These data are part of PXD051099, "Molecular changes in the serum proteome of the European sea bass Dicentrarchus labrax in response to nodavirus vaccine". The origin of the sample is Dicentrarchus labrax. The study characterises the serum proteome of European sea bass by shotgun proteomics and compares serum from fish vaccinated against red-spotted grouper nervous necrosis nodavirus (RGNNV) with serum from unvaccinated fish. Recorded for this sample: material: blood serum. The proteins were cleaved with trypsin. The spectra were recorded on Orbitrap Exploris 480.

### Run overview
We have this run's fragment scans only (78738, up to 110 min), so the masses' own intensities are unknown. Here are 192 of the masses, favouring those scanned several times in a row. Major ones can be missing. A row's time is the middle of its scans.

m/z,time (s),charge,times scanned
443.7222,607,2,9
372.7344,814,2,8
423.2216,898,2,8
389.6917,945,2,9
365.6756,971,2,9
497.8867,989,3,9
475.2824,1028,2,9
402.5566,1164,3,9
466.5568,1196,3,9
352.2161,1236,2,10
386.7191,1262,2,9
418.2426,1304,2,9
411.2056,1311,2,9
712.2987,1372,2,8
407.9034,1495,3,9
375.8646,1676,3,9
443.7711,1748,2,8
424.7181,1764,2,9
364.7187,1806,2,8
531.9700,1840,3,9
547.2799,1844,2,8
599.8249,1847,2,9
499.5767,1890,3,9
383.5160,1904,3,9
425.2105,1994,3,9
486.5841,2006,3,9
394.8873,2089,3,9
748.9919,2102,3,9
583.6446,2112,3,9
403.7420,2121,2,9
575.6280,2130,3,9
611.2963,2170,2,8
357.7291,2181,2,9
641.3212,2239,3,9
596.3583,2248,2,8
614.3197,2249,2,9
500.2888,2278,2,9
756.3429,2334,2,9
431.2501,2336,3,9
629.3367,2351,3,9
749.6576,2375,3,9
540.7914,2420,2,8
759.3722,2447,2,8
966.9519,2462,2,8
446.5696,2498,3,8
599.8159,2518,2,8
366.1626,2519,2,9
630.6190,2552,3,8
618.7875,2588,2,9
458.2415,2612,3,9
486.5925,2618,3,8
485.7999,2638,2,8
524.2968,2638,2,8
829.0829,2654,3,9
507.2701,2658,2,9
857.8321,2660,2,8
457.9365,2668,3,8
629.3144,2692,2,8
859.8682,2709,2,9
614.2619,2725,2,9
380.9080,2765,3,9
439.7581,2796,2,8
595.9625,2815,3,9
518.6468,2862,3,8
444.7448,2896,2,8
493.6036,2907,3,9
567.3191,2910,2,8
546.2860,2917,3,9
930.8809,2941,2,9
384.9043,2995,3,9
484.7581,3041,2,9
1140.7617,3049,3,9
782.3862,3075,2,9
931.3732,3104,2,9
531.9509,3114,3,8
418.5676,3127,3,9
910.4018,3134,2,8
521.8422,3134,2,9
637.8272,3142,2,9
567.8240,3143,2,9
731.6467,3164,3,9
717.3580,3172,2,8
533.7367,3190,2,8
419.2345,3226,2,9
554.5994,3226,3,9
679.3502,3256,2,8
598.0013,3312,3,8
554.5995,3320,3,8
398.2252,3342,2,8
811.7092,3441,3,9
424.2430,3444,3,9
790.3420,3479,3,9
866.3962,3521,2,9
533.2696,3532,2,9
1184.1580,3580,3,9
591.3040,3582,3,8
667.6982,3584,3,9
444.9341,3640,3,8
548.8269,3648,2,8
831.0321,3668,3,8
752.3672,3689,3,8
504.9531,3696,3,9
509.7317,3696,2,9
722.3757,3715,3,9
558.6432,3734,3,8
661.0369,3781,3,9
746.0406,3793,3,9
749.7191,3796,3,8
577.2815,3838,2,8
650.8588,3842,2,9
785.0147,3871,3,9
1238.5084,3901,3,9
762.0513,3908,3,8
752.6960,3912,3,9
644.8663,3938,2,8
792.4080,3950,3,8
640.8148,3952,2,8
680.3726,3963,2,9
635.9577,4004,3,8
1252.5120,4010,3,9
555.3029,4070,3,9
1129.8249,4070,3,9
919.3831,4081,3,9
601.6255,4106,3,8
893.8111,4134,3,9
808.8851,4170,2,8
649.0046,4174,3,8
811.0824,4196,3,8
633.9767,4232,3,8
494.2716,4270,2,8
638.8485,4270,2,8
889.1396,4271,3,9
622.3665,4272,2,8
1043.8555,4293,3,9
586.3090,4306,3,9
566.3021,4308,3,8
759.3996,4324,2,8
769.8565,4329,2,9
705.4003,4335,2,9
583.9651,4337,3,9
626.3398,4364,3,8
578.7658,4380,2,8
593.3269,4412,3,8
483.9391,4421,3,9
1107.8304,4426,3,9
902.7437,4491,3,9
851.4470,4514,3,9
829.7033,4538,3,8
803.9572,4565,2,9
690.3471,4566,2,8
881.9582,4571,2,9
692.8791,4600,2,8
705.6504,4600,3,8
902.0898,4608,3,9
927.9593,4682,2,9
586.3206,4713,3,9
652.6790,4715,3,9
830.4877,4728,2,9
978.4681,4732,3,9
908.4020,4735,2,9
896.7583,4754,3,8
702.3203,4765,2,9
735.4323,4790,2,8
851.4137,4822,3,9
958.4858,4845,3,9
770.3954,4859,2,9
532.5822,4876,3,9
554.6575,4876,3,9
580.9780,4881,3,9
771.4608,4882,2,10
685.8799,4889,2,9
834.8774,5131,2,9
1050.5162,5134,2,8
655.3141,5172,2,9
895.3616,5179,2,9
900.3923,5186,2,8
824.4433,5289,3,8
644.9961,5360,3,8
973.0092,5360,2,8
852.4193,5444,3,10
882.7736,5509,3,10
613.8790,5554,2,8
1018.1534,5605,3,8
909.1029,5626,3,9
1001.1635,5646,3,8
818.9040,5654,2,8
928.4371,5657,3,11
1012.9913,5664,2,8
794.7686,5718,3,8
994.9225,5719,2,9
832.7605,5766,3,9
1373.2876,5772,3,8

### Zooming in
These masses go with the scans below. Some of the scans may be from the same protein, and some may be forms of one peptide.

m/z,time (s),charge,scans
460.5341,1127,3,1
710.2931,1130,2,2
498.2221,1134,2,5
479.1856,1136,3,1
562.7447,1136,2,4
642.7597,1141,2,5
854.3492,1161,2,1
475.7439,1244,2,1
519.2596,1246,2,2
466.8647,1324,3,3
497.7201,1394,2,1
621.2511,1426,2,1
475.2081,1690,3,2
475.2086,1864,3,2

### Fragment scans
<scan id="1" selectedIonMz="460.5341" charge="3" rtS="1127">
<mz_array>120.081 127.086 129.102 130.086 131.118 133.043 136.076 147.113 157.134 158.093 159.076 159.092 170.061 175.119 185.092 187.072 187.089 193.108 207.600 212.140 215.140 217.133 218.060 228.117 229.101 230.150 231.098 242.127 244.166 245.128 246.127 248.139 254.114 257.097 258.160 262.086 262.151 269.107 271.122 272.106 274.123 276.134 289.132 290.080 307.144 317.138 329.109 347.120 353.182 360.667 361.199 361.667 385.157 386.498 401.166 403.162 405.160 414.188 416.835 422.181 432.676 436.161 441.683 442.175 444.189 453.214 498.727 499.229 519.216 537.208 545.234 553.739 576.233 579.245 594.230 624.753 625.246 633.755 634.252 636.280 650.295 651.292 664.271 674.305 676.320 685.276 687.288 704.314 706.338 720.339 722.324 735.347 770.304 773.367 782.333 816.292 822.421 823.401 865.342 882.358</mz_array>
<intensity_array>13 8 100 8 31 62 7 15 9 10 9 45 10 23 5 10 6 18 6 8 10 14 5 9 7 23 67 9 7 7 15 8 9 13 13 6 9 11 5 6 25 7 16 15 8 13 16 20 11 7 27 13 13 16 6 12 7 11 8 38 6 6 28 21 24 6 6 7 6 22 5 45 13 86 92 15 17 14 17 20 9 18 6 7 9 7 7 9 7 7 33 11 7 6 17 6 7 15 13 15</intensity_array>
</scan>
Fragment matches: y1 at 175.119, y2 at 262.151, y3 at 422.181, y4 at 537.208, y4^2+ at 269.107, y5 at 594.230, y6 at 722.324, y6^2+ at 361.667, y7 at 882.358, y7^2+ at 441.683, y9^2+ at 553.739, y10^2+ at 633.755, b2 at 274.123, b3 at 385.157, y1-NH3 at 158.093, y2-NH3 at 245.128, y3-NH3 at 405.160, y6-H2O at 704.314, y7-H2O^2+ at 432.676, y10-H2O^2+ at 624.753, y10-NH3^2+ at 625.246, a2 at 246.127, immonium C(cam) at 133.043, y10^2+ isotope at 634.252
Ranked matches:
1. LC(+57.02)E(-18.01)LC(+57.02)KGDC(+57.02)SR [85%]
2. something else [15%]
From: Serotransferrin (A0A8C4EEN9)

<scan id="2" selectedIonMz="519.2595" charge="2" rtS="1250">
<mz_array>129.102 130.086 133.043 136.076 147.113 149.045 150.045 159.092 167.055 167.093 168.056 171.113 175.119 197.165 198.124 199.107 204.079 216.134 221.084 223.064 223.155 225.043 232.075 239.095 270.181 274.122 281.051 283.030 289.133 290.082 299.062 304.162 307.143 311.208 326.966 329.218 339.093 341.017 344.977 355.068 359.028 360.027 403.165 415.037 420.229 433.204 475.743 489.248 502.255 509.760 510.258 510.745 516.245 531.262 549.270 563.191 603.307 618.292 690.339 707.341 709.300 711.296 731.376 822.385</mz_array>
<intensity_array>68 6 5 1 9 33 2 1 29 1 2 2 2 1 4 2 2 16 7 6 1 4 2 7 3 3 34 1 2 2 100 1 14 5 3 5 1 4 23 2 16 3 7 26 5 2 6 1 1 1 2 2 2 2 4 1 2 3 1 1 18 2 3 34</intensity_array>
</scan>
Fragment matches: y1 at 147.113, y2 at 307.143, y3 at 420.229, y4 at 549.270, y5 at 709.300, y6 at 822.385, y7^2+ at 475.743, b2 at 216.134, b3 at 329.218, b4 at 489.248, b5 at 618.292, b6 at 731.376, y1-H2O at 129.102, y1-NH3 at 130.086, y2-H2O at 289.133, y4-H2O at 531.262, b2-H2O at 198.124, b2-NH3 at 199.107, b3-H2O at 311.208, parent-H2O^2+ at 510.258, parent-NH3^2+ at 510.745, int. LC(+57.02)E at 403.165, int. LC(+57.02)EL at 516.245, int. C(+57.02)ELC(+57.02) at 563.191, immonium C(cam) at 133.043
Ranked matches:
1. SKLC(+57.02)ELC(+57.02)K [99%]
From: Serotransferrin (A0A8C4EEN9)

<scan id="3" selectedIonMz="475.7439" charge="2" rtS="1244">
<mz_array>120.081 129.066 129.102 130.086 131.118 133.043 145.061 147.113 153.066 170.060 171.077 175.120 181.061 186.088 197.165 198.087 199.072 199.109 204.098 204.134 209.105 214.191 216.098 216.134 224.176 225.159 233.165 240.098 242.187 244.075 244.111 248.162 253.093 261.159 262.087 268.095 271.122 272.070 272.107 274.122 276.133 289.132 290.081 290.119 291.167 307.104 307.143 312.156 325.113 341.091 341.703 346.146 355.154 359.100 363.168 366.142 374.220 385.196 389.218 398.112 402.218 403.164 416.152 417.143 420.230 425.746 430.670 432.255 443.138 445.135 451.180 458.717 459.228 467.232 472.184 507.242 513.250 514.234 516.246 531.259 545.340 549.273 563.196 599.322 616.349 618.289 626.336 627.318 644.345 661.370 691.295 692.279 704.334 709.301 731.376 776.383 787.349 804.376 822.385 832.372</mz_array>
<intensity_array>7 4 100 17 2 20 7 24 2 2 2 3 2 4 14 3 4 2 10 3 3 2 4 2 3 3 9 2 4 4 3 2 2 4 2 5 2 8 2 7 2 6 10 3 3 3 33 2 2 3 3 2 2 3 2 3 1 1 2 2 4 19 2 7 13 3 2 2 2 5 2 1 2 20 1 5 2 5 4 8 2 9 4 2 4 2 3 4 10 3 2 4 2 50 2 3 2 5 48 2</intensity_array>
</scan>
Against scan 2, this peptide measures about 87.03 Da lighter. Shared peaks include that scan's y1, y2, y3, y4, y5 and y6. Moved by the same mass: scan 2's b3 to 242.187 (b2 here), b4 to 402.218 (b3 here), b5 to 531.259 (b4 here), b6 to 644.345 (b5 here).
Fragment matches: y1 at 147.113, y2 at 307.143, y3 at 420.230, y4 at 549.273, y5 at 709.301, y5^2+ at 355.154, y6 at 822.385, b2 at 242.187, b3 at 402.218, b4 at 531.259, b5 at 644.345, b6 at 804.376, y1-H2O at 129.102, y1-NH3 at 130.086, y2-H2O at 289.132, y2-NH3 at 290.119, y5-H2O at 691.295, y5-NH3 at 692.279, y5-H2O^2+ at 346.146, b2-H2O at 224.176, b2-NH3 at 225.159, b3-NH3 at 385.196, b4-H2O at 513.250, b4-NH3 at 514.234, b5-H2O at 626.336, b5-NH3 at 627.318, b6-NH3 at 787.349, a2 at 214.191, a3 at 374.220, a5 at 616.349, a6 at 776.383, parent-NH3^2+ at 467.232, int. C(+57.02)E-CO at 262.087, int. C(+57.02)E-H2O at 272.070, int. LC(+57.02) at 274.122, int. C(+57.02)E at 290.081, int. LC(+57.02)E at 403.164, int. LC(+57.02)EL at 516.246, int. C(+57.02)ELC(+57.02) at 563.196, immonium C(cam) at 133.043
Ranked matches:
1. KLC(+57.02)ELC(+57.02)K [99%]
From: Serotransferrin (A0A8C4EEN9)

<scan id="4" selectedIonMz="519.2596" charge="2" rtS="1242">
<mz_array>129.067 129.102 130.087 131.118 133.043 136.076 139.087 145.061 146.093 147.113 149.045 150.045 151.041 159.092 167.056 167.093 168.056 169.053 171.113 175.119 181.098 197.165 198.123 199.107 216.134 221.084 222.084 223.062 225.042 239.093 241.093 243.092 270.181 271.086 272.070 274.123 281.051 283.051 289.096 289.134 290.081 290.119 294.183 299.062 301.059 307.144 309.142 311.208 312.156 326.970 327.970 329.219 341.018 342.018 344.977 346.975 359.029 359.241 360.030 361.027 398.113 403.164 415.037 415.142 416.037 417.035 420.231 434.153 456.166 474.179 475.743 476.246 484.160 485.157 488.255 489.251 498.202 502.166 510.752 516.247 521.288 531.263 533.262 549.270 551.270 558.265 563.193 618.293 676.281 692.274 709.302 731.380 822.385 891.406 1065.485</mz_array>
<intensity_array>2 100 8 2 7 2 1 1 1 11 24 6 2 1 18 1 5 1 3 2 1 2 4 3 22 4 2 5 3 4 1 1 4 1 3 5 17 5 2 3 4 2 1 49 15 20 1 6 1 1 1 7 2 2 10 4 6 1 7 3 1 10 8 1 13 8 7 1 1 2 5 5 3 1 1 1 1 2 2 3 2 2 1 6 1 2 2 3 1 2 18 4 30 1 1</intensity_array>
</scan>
Same precursor as scan 2 and at about the same time. Recurring here: that scan's b6, y1, y2, y3, y4, y5, y6 and y7^2+.
Fragment matches: y1 at 147.113, y2 at 307.144, y3 at 420.231, y4 at 549.270, y5 at 709.302, y6 at 822.385, y7^2+ at 475.743, b2 at 216.134, b3 at 329.219, b4 at 489.251, b5 at 618.293, b6 at 731.380, b7 at 891.406, y1-H2O at 129.102, y1-NH3 at 130.087, y2-H2O at 289.134, y2-NH3 at 290.119, y4-H2O at 531.263, y5-NH3 at 692.274, b2-H2O at 198.123, b2-NH3 at 199.107, b3-H2O at 311.208, int. LC(+57.02)E at 403.164, int. LC(+57.02)EL at 516.247, int. C(+57.02)ELC(+57.02) at 563.193, immonium C(cam) at 133.043, y7^2+ isotope at 476.246
Ranked matches:
1. SKLC(+57.02)ELC(+57.02)K [99%]
From: Serotransferrin (A0A8C4EEN9)

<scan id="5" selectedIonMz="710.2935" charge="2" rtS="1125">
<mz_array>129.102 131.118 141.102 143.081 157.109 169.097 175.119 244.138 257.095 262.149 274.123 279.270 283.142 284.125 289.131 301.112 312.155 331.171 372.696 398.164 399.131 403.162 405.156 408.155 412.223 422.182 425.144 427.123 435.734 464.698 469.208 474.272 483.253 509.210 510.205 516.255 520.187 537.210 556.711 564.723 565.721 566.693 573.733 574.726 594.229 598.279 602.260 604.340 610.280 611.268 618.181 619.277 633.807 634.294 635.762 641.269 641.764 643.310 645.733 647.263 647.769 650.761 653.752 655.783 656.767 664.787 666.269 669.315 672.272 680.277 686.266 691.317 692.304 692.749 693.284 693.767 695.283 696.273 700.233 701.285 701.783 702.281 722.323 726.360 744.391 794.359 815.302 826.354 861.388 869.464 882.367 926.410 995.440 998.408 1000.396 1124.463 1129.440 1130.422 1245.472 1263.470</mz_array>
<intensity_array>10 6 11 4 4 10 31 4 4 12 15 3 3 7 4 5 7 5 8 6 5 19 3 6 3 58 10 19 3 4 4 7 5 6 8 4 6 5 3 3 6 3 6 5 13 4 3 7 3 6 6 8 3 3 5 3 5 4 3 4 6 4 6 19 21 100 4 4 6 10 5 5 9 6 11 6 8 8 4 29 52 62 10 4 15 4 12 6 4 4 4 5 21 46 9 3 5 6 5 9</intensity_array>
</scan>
Against scan 1, this peptide measures about 39.99 Da heavier. Recurring here: that scan's b2, y1, y2, y3, y4, y5, y6 and y7. Moved by the same mass, divided by the ion's charge: scan 1's b3 to 425.144, y9^2+ to 573.733, y10^2+ to 653.752.
Fragment matches: y1 at 175.119, y2 at 262.149, y3 at 422.182, y4 at 537.210, y5 at 594.229, y6 at 722.323, y7 at 882.367, y8 at 995.440, y9^2+ at 573.733, y10^2+ at 653.752, b2 at 274.123, b3 at 425.144, b6 at 826.354, b8 at 998.408, b10 at 1245.472, y1-H2O at 157.109, y2-H2O at 244.138, y3-NH3 at 405.156, y4-NH3 at 520.187, y9-NH3 at 1129.440, y9-H2O^2+ at 564.723, parent-H2O^2+ at 701.285, parent-NH3^2+ at 701.783, parent-NH3^2+ isotope at 702.281
Ranked matches:
1. LC(+57.02)ELC(+57.02)KGDC(+57.02)SR and a sodium ion in place of a proton (+21.982 Da), position not fixed by the fragments [90%]
From: Serotransferrin (A0A8C4EEN9)

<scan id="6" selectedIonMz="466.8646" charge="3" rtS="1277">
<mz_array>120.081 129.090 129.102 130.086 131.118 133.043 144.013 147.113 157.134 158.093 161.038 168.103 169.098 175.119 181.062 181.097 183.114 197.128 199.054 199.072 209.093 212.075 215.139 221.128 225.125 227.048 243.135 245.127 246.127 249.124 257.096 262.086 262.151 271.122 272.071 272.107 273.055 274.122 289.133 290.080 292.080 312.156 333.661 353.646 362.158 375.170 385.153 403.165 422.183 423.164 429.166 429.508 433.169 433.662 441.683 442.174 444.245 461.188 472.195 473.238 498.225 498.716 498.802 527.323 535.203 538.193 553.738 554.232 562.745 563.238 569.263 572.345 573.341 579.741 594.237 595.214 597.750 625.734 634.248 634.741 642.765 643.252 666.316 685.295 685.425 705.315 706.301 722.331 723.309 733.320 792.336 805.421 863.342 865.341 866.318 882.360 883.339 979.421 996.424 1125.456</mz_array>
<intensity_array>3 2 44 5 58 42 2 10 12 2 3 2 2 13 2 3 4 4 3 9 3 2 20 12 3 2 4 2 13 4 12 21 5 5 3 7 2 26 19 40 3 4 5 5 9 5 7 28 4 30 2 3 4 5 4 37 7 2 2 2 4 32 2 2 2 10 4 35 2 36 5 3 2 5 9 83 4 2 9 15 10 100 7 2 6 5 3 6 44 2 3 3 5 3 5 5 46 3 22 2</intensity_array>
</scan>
Fragment matches: no ion series assigned
Ranked matches: unidentified

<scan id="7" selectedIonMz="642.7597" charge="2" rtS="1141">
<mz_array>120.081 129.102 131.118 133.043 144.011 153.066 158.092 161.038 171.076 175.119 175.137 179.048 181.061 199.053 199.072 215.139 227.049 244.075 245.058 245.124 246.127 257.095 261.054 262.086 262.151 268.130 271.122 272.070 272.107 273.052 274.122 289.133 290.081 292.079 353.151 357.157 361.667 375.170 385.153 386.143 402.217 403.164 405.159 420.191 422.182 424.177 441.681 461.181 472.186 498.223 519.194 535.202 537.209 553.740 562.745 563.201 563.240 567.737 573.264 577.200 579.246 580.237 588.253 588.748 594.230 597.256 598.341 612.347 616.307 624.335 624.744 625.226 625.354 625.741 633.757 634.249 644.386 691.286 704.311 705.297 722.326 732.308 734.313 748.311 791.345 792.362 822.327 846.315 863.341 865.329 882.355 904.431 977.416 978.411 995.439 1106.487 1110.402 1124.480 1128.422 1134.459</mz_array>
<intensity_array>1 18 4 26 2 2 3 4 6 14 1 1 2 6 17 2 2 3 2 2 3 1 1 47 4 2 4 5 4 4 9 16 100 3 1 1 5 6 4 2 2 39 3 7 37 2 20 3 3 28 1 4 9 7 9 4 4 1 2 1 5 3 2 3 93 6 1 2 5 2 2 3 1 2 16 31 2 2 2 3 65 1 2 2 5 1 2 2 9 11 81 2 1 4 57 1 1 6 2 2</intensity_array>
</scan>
Against scan 1, the neutral mass is about 95.08 Da lighter. Recurring here: that scan's y2, y3, y4, y5, y6, y6^2+, y7 and y7^2+. Moved by the same mass: scan 1's b3 to 290.081 (b2 here).
Fragment matches: y1 at 175.119, y2 at 262.151, y3 at 422.182, y4 at 537.209, y5 at 594.230, y6 at 722.326, y6^2+ at 361.667, y7 at 882.355, y7^2+ at 441.681, y8 at 995.439, y8^2+ at 498.223, y9 at 1124.480, y9^2+ at 562.745, b2 at 290.081, b3 at 403.164, b4 at 563.201, b5 at 691.286, b6 at 748.311, b7 at 863.341, b9 at 1110.402, y1-NH3 at 158.092, y2-NH3 at 245.124, y3-NH3 at 405.159, y4-H2O at 519.194, y5-NH3 at 577.200, y6-H2O at 704.311, y6-NH3 at 705.297, y6-NH3^2+ at 353.151, y7-NH3 at 865.329, y8-NH3 at 978.411, y9-H2O^2+ at 553.740, b2-H2O at 272.070, b3-H2O at 385.153, b7-NH3 at 846.315, a1 at 133.043, a2 at 262.086, a3 at 375.170, a4 at 535.202, parent-H2O^2+ at 633.757, parent-NH3^2+ at 634.249, int. LC(+57.02)-CO at 246.127, int. LC(+57.02) at 274.122, int. C(+57.02)K at 289.133, int. LC(+57.02)K at 402.217, int. C(+57.02)KGD at 461.181
Ranked matches:
1. C(+57.02)ELC(+57.02)KGDC(+57.02)SR [99%]
From: Serotransferrin (A0A8C4EEN9)

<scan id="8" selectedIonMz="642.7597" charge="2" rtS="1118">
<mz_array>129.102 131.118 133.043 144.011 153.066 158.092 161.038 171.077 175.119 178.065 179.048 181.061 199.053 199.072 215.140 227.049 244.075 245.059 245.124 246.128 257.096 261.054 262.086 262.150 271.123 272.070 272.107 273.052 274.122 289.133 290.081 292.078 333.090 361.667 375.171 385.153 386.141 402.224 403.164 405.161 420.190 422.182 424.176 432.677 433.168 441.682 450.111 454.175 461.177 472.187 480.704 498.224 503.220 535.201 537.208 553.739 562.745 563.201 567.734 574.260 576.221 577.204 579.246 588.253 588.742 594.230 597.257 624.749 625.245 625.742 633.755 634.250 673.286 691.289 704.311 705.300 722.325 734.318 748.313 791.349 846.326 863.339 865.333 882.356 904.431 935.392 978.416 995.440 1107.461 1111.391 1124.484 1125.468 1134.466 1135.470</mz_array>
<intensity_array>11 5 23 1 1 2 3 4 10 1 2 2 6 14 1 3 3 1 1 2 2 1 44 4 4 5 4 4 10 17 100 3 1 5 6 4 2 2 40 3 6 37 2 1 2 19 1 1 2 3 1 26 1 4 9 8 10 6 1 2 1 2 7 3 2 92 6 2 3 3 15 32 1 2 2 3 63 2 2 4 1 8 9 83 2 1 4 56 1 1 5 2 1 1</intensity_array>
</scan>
Same precursor as scan 7 and at about the same time. Shared peaks include scan 7's y6, y6^2+, y7, y7^2+, y8, y8^2+, y9 and y9^2+.
Fragment matches: y1 at 175.119, y2 at 262.150, y3 at 422.182, y4 at 537.208, y5 at 594.230, y6 at 722.325, y6^2+ at 361.667, y7 at 882.356, y7^2+ at 441.682, y8 at 995.440, y8^2+ at 498.224, y9 at 1124.484, y9^2+ at 562.745, b2 at 290.081, b3 at 403.164, b5 at 691.289, b6 at 748.313, b7 at 863.339, y1-NH3 at 158.092, y2-NH3 at 245.124, y5-H2O at 576.221, y5-NH3 at 577.204, y6-H2O at 704.311, y6-NH3 at 705.300, y7-NH3 at 865.333, y7-H2O^2+ at 432.677, y7-NH3^2+ at 433.168, y8-NH3 at 978.416, y9-NH3 at 1107.461, y9-H2O^2+ at 553.739, b2-H2O at 272.070, b3-H2O at 385.153, b5-H2O at 673.286, a1 at 133.043, a2 at 262.086, a3 at 375.171, parent-H2O^2+ at 633.755, parent-NH3^2+ at 634.250, int. LC(+57.02)-CO at 246.128, int. LC(+57.02) at 274.122, int. C(+57.02)K at 289.133
Ranked matches:
1. C(+57.02)ELC(+57.02)KGDC(+57.02)SR [99%]
From: Serotransferrin (A0A8C4EEN9)

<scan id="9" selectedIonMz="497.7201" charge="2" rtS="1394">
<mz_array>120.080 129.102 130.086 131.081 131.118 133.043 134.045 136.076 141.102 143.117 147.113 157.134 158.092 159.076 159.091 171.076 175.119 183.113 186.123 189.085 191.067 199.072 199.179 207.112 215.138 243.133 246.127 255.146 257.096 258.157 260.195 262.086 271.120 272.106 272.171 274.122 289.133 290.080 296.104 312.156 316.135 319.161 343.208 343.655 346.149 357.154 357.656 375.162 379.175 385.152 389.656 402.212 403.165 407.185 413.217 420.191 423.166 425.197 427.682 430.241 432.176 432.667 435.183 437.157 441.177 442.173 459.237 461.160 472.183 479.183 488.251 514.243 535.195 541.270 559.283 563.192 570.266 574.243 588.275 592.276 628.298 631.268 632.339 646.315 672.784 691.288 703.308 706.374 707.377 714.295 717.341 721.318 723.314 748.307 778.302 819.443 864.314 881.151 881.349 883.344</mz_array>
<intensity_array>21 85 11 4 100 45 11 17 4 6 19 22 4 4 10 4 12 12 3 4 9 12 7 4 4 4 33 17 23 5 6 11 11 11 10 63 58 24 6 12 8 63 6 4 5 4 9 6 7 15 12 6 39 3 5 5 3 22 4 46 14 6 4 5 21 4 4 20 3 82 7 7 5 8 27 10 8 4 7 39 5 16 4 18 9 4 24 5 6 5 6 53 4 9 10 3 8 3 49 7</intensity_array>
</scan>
Fragment matches: y1 at 134.045, y2 at 191.067, y3 at 319.161, y5 at 592.276, y6 at 721.318, y7 at 881.349, y7^2+ at 441.177, b2 at 274.122, b3 at 403.165, y6-H2O at 703.308, y7-H2O^2+ at 432.176, y7-NH3^2+ at 432.667, b3-H2O at 385.152, a2 at 246.127, int. LC(+57.02)KG at 459.237, int. C(+57.02)ELC(+57.02) at 563.192, immonium C(cam) at 133.043
Ranked matches:
1. LC(+57.02)ELC(+57.02)KGD [99%]
From: Serotransferrin (A0A8C4EEN9)

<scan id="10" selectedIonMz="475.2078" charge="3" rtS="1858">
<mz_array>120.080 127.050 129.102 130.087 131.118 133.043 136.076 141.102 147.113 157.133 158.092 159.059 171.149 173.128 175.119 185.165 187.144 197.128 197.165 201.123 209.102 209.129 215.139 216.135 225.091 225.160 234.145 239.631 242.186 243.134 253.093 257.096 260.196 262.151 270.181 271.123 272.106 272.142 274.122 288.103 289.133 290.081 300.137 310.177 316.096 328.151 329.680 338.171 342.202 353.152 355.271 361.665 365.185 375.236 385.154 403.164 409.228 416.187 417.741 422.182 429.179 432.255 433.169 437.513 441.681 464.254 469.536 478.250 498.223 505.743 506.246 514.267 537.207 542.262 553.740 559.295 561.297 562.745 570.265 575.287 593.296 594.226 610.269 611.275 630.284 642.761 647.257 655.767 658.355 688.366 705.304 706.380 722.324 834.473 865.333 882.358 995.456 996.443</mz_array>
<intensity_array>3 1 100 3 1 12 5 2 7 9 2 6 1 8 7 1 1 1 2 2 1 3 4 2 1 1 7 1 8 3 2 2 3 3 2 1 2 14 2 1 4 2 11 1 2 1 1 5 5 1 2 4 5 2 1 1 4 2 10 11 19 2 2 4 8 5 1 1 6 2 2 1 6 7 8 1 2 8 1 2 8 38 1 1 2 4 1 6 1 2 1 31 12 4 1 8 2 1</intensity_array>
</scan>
Against scan 5, the neutral mass is about 4.03 Da heavier. The peaks in common include scan 5's y1, y2, y3, y4, y5, y6 and y7. Shifted by that mass: that scan's b3 to 429.179.
Fragment matches: y1 at 175.119, y2 at 262.151, y3 at 422.182, y4 at 537.207, y5 at 594.226, y6 at 722.324, y6^2+ at 361.665, y7 at 882.358, y7^2+ at 441.681, y8^2+ at 498.223, y9^2+ at 562.745, y10^2+ at 642.761, b2 at 300.137, b3 at 429.179, b4 at 542.262, y1-NH3 at 158.092, y6-NH3 at 705.304, y6-NH3^2+ at 353.152, y7-NH3 at 865.333, y7-NH3^2+ at 433.169, y9-H2O^2+ at 553.740, a2 at 272.142, a4 at 514.267, parent-NH3^3+ at 469.536, int. C(+57.02)EL-H2O at 385.154, int. C(+57.02)EL at 403.164, immonium C(cam) at 133.043
Ranked matches:
1. (+26.02)-LC(+57.02)ELC(+57.02)KGDC(+57.02)SR [90%]
From: Serotransferrin (A0A8C4EEN9)

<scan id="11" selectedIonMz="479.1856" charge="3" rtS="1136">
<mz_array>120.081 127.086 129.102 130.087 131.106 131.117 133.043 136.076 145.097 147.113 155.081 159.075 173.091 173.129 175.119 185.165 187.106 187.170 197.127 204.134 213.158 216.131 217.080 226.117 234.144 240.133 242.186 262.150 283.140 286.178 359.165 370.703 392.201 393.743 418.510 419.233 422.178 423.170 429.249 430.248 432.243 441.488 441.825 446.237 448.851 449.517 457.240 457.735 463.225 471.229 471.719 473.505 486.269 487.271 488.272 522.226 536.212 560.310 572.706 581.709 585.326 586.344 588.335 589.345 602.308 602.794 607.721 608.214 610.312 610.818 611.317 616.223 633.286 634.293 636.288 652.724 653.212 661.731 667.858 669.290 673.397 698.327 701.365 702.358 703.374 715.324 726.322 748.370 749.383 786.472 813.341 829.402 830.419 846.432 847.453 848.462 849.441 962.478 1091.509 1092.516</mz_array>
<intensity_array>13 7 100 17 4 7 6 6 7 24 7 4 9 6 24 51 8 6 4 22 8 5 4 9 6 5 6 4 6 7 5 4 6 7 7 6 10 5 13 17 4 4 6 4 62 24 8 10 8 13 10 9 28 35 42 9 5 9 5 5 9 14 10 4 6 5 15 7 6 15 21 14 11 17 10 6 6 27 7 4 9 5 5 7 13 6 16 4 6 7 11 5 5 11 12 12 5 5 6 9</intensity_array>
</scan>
Fragment matches: y1 at 175.119, y2 at 262.150, y3 at 422.178, y9^2+ at 581.709, y10^2+ at 661.731, y10^3+ at 441.488, y9-H2O^2+ at 572.706, y10-H2O^2+ at 652.724, y10-NH3^2+ at 653.212, parent-NH3^3+ at 473.505, immonium C(cam) at 133.043, y10^3+ isotope at 441.825
Ranked matches:
1. LC(+57.02)ELC(+57.02)KGDC(+57.02)SR and a calcium ion in place of two protons (+37.947 Da), position not fixed by the fragments [30%]
2. PGAGGDDGEEDDSSK [20%]
3. something else [50%]
From: Serotransferrin (A0A8C4EEN9), if the peptide is right

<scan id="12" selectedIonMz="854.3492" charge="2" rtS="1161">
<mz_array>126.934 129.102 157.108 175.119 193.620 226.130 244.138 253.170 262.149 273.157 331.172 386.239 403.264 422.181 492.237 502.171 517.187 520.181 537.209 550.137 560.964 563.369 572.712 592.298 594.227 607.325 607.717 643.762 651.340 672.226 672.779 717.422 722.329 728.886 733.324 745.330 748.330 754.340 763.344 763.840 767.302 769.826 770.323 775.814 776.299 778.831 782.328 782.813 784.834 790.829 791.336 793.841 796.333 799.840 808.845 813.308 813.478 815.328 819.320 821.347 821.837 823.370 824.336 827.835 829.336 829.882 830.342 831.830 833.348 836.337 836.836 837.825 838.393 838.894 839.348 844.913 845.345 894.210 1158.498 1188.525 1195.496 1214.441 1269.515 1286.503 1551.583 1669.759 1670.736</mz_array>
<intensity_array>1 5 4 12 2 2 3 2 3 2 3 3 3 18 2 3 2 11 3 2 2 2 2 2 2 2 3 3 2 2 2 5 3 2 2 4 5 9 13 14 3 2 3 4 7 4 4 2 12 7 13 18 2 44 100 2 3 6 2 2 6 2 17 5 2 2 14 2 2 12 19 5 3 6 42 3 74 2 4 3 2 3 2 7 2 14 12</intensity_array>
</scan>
Compared with scan 7, the neutral mass is about 423.18 Da heavier. Recurring here: scan 7's y1, y2, y3, y4, y5 and y6. Shifted by that mass: that scan's b7 to 1286.503 (b11 here).
Fragment matches: y1 at 175.119, y2 at 262.149, y3 at 422.181, y4 at 537.209, y5 at 594.227, y6 at 722.329, y12^2+ at 782.328, b3 at 273.157, b4 at 386.239, b11 at 1286.503, b11^2+ at 643.762, b13^2+ at 767.302, y1-H2O at 157.108, y2-H2O at 244.138, y4-NH3 at 520.181, y9-H2O^2+ at 572.712, b11-NH3 at 1269.515, parent-H2O^2+ at 845.345
Ranked matches:
1. GSKLC(+57.02)ELC(+57.02)KGDC(+57.02)SR plus a calcium ion in place of two protons (+37.947 Da), site not determined [75%]
2. something else [25%]
From: Serotransferrin (A0A8C4EEN9), if the peptide is right

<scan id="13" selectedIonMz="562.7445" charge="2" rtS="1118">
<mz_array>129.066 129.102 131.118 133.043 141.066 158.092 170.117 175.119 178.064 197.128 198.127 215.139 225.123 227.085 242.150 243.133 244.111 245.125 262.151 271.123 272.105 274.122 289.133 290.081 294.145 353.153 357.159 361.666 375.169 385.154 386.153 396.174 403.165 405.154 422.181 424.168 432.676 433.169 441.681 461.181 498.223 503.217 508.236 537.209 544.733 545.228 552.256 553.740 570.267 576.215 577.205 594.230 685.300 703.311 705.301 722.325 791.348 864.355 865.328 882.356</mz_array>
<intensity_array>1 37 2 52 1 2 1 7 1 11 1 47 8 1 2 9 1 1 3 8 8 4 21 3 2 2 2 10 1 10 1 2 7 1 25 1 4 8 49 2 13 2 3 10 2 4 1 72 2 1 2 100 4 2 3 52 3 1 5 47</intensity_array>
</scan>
Against scan 7, this peptide measures about 160.03 Da lighter. Recurring here: scan 7's y3, y4, y5, y6, y6^2+, y7, y7^2+ and y8^2+. Shifted by that mass: scan 7's b3 to 243.133 (b2 here), b4 to 403.165 (b3 here), b7 to 703.311 (b6 here).
Fragment matches: y1 at 175.119, y2 at 262.151, y3 at 422.181, y4 at 537.209, y5 at 594.230, y6 at 722.325, y6^2+ at 361.666, y7 at 882.356, y7^2+ at 441.681, y8^2+ at 498.223, b2 at 243.133, b3 at 403.165, b6 at 703.311, y1-NH3 at 158.092, y2-NH3 at 245.125, y3-NH3 at 405.154, y5-H2O at 576.215, y5-NH3 at 577.205, y6-NH3 at 705.301, y6-NH3^2+ at 353.153, y7-NH3 at 865.328, y7-H2O^2+ at 432.676, y7-NH3^2+ at 433.169, b2-H2O at 225.123, b3-H2O at 385.154, b5-H2O at 570.267, b6-H2O at 685.300, a2 at 215.139, a3 at 375.169, parent-H2O^2+ at 553.740, int. LC(+57.02) at 274.122, int. C(+57.02)K at 289.133, int. C(+57.02)KGD at 461.181, immonium C(cam) at 133.043
Ranked matches:
1. ELC(+57.02)KGDC(+57.02)SR [99%]
From: Serotransferrin (A0A8C4EEN9)

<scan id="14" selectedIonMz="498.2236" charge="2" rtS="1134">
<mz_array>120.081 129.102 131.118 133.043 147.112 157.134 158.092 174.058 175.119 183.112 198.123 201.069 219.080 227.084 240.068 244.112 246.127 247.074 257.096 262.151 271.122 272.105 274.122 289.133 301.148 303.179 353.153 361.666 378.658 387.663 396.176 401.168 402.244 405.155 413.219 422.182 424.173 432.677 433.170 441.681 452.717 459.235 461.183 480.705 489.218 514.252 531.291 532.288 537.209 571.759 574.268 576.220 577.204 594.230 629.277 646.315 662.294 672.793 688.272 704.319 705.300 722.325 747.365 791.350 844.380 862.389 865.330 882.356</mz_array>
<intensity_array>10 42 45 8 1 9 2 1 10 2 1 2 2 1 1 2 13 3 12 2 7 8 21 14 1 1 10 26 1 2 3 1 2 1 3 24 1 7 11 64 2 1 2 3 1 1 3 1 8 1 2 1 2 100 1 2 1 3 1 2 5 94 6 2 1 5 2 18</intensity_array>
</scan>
Compared with scan 13, the neutral mass is about 129.04 Da lighter. Recurring here: scan 13's y2, y3, y4, y5, y6, y6^2+, y7 and y7^2+. Moved by the same mass: scan 13's b3 to 274.122 (b2 here), b6 to 574.268 (b5 here).
Fragment matches: y1 at 175.119, y2 at 262.151, y3 at 422.182, y4 at 537.209, y5 at 594.230, y6 at 722.325, y6^2+ at 361.666, y7 at 882.356, y7^2+ at 441.681, b2 at 274.122, b4 at 459.235, b5 at 574.268, y1-NH3 at 158.092, y3-NH3 at 405.155, y5-H2O at 576.220, y5-NH3 at 577.204, y6-H2O at 704.319, y6-NH3 at 705.300, y6-NH3^2+ at 353.153, y7-NH3 at 865.330, y7-H2O^2+ at 432.677, y7-NH3^2+ at 433.170, a2 at 246.127, parent-H2O^2+ at 489.218, int. C(+57.02)K at 289.133, int. KGD at 301.148, int. C(+57.02)KGD at 461.183, immonium C(cam) at 133.043
Ranked matches:
1. LC(+57.02)KGDC(+57.02)SR [99%]
From: Serotransferrin (A0A8C4EEN9)

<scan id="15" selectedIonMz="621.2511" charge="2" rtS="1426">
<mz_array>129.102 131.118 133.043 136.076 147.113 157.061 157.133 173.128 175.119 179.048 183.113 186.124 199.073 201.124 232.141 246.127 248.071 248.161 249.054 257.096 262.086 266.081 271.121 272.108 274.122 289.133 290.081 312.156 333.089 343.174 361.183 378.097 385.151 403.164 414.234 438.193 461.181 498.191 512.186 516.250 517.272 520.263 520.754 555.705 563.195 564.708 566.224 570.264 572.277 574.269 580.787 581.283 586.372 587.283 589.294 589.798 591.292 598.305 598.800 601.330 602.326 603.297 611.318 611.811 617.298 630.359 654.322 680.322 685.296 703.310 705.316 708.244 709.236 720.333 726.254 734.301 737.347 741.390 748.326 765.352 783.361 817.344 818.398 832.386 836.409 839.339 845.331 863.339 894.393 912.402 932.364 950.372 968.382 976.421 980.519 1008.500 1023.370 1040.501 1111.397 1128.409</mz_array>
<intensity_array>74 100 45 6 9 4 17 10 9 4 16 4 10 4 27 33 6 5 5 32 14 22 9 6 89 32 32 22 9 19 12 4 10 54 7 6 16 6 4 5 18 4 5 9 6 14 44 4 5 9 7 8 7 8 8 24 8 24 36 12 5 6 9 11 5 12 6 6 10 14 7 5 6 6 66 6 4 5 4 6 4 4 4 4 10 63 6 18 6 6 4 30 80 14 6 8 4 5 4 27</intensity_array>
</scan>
Compared with scan 9, this peptide measures about 247.06 Da heavier. Recurring here: scan 9's b2 and b3. Shifted by that mass, divided by the ion's charge: scan 9's y3 to 566.224 (y5 here), y5 to 839.339 (y7 here), y6 to 968.382 (y8 here), y7 to 1128.409 (y9 here), y7^2+ to 564.708 (y9^2+ here).
Fragment matches: y2 at 266.081, y5 at 566.224, y6 at 726.254, y7 at 839.339, y8 at 968.382, y9 at 1128.409, y9^2+ at 564.708, b2 at 274.122, b3 at 403.164, b4 at 516.250, b8 at 976.421, y2-H2O at 248.071, y6-H2O at 708.244, y8-H2O at 950.372, y9-H2O^2+ at 555.705, b3-H2O at 385.151, a2 at 246.127, int. GDC(+57.02) at 333.089, int. C(+57.02)KGD at 461.181, int. C(+57.02)ELC(+57.02) at 563.195, immonium C(cam) at 133.043
Ranked matches:
1. LC(+57.02)ELC(+57.02)KGDC(+57.02)S [99%]
From: Serotransferrin (A0A8C4EEN9)

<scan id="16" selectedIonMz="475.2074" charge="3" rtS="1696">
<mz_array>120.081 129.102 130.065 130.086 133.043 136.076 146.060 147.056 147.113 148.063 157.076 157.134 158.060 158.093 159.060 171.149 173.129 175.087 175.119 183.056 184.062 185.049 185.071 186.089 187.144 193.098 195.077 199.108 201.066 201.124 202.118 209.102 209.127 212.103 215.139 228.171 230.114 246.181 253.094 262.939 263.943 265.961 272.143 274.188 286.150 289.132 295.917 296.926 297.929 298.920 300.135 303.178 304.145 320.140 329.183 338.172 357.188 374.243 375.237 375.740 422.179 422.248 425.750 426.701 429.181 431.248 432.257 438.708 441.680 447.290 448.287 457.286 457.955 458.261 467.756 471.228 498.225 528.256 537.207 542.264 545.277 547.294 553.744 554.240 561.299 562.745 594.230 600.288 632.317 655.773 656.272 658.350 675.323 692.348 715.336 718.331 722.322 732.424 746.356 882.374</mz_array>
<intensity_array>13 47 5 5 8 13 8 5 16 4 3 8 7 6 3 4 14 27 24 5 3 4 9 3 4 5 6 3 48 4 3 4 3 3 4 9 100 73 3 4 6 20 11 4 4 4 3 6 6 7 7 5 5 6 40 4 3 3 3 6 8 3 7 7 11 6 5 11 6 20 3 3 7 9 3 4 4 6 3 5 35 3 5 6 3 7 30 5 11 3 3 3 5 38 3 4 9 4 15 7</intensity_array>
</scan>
Fragment matches: y1 at 175.119, y3 at 422.179, y4 at 537.207, y5 at 594.230, y6 at 722.322, y7^2+ at 441.680, y8^2+ at 498.225, y9^2+ at 562.745, b2 at 300.135, b3 at 429.181, b4 at 542.264, y1-NH3 at 158.093, y9-H2O^2+ at 553.744, a2 at 272.143, immonium C(cam) at 133.043, y9-H2O^2+ isotope at 554.240
Ranked matches:
1. (+26.02)-LC(+57.02)ELC(+57.02)KGDC(+57.02)SR [40%]
2. something else [60%]
From: Serotransferrin (A0A8C4EEN9), if the peptide is right

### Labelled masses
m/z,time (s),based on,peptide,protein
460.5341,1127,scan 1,LC(+57.02)E(-18.01)LC(+57.02)KGDC(+57.02)SR,Serotransferrin (A0A8C4EEN9)
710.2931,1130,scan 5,"LC(+57.02)ELC(+57.02)KGDC(+57.02)SR and a sodium ion in place of a proton (+21.982 Da), position not fixed by the fragments",Serotransferrin (A0A8C4EEN9)
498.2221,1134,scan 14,LC(+57.02)KGDC(+57.02)SR,Serotransferrin (A0A8C4EEN9)
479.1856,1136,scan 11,"LC(+57.02)ELC(+57.02)KGDC(+57.02)SR, carrying a calcium ion in place of two protons (+37.947 Da) at an undetermined site (only a guess)","Serotransferrin (A0A8C4EEN9), if the peptide is right"
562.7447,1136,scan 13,ELC(+57.02)KGDC(+57.02)SR,Serotransferrin (A0A8C4EEN9)
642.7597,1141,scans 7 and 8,C(+57.02)ELC(+57.02)KGDC(+57.02)SR,Serotransferrin (A0A8C4EEN9)
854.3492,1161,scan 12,GSKLC(+57.02)ELC(+57.02)KGDC(+57.02)SR + a calcium ion in place of two protons (+37.947 Da) (site open) (uncertain),"Serotransferrin (A0A8C4EEN9), if the peptide is right"
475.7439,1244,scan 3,KLC(+57.02)ELC(+57.02)K,Serotransferrin (A0A8C4EEN9)
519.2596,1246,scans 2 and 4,SKLC(+57.02)ELC(+57.02)K,Serotransferrin (A0A8C4EEN9)
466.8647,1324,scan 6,unknown,-
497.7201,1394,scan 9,LC(+57.02)ELC(+57.02)KGD,Serotransferrin (A0A8C4EEN9)
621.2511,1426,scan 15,LC(+57.02)ELC(+57.02)KGDC(+57.02)S,Serotransferrin (A0A8C4EEN9)
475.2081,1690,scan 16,(+26.02)-LC(+57.02)ELC(+57.02)KGDC(+57.02)SR (only a guess),"Serotransferrin (A0A8C4EEN9), if the peptide is right"
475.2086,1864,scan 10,(+26.02)-LC(+57.02)ELC(+57.02)KGDC(+57.02)SR,Serotransferrin (A0A8C4EEN9)

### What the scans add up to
- Scans 1, 2, 3, 4, 5, 7, 8, 9, 10, 13, 14 and 15: 8 peptides of Serotransferrin (A0A8C4EEN9). These scans cover residues 180-192 of its 685 residues. Scans 11, 12 and 16 may belong here too.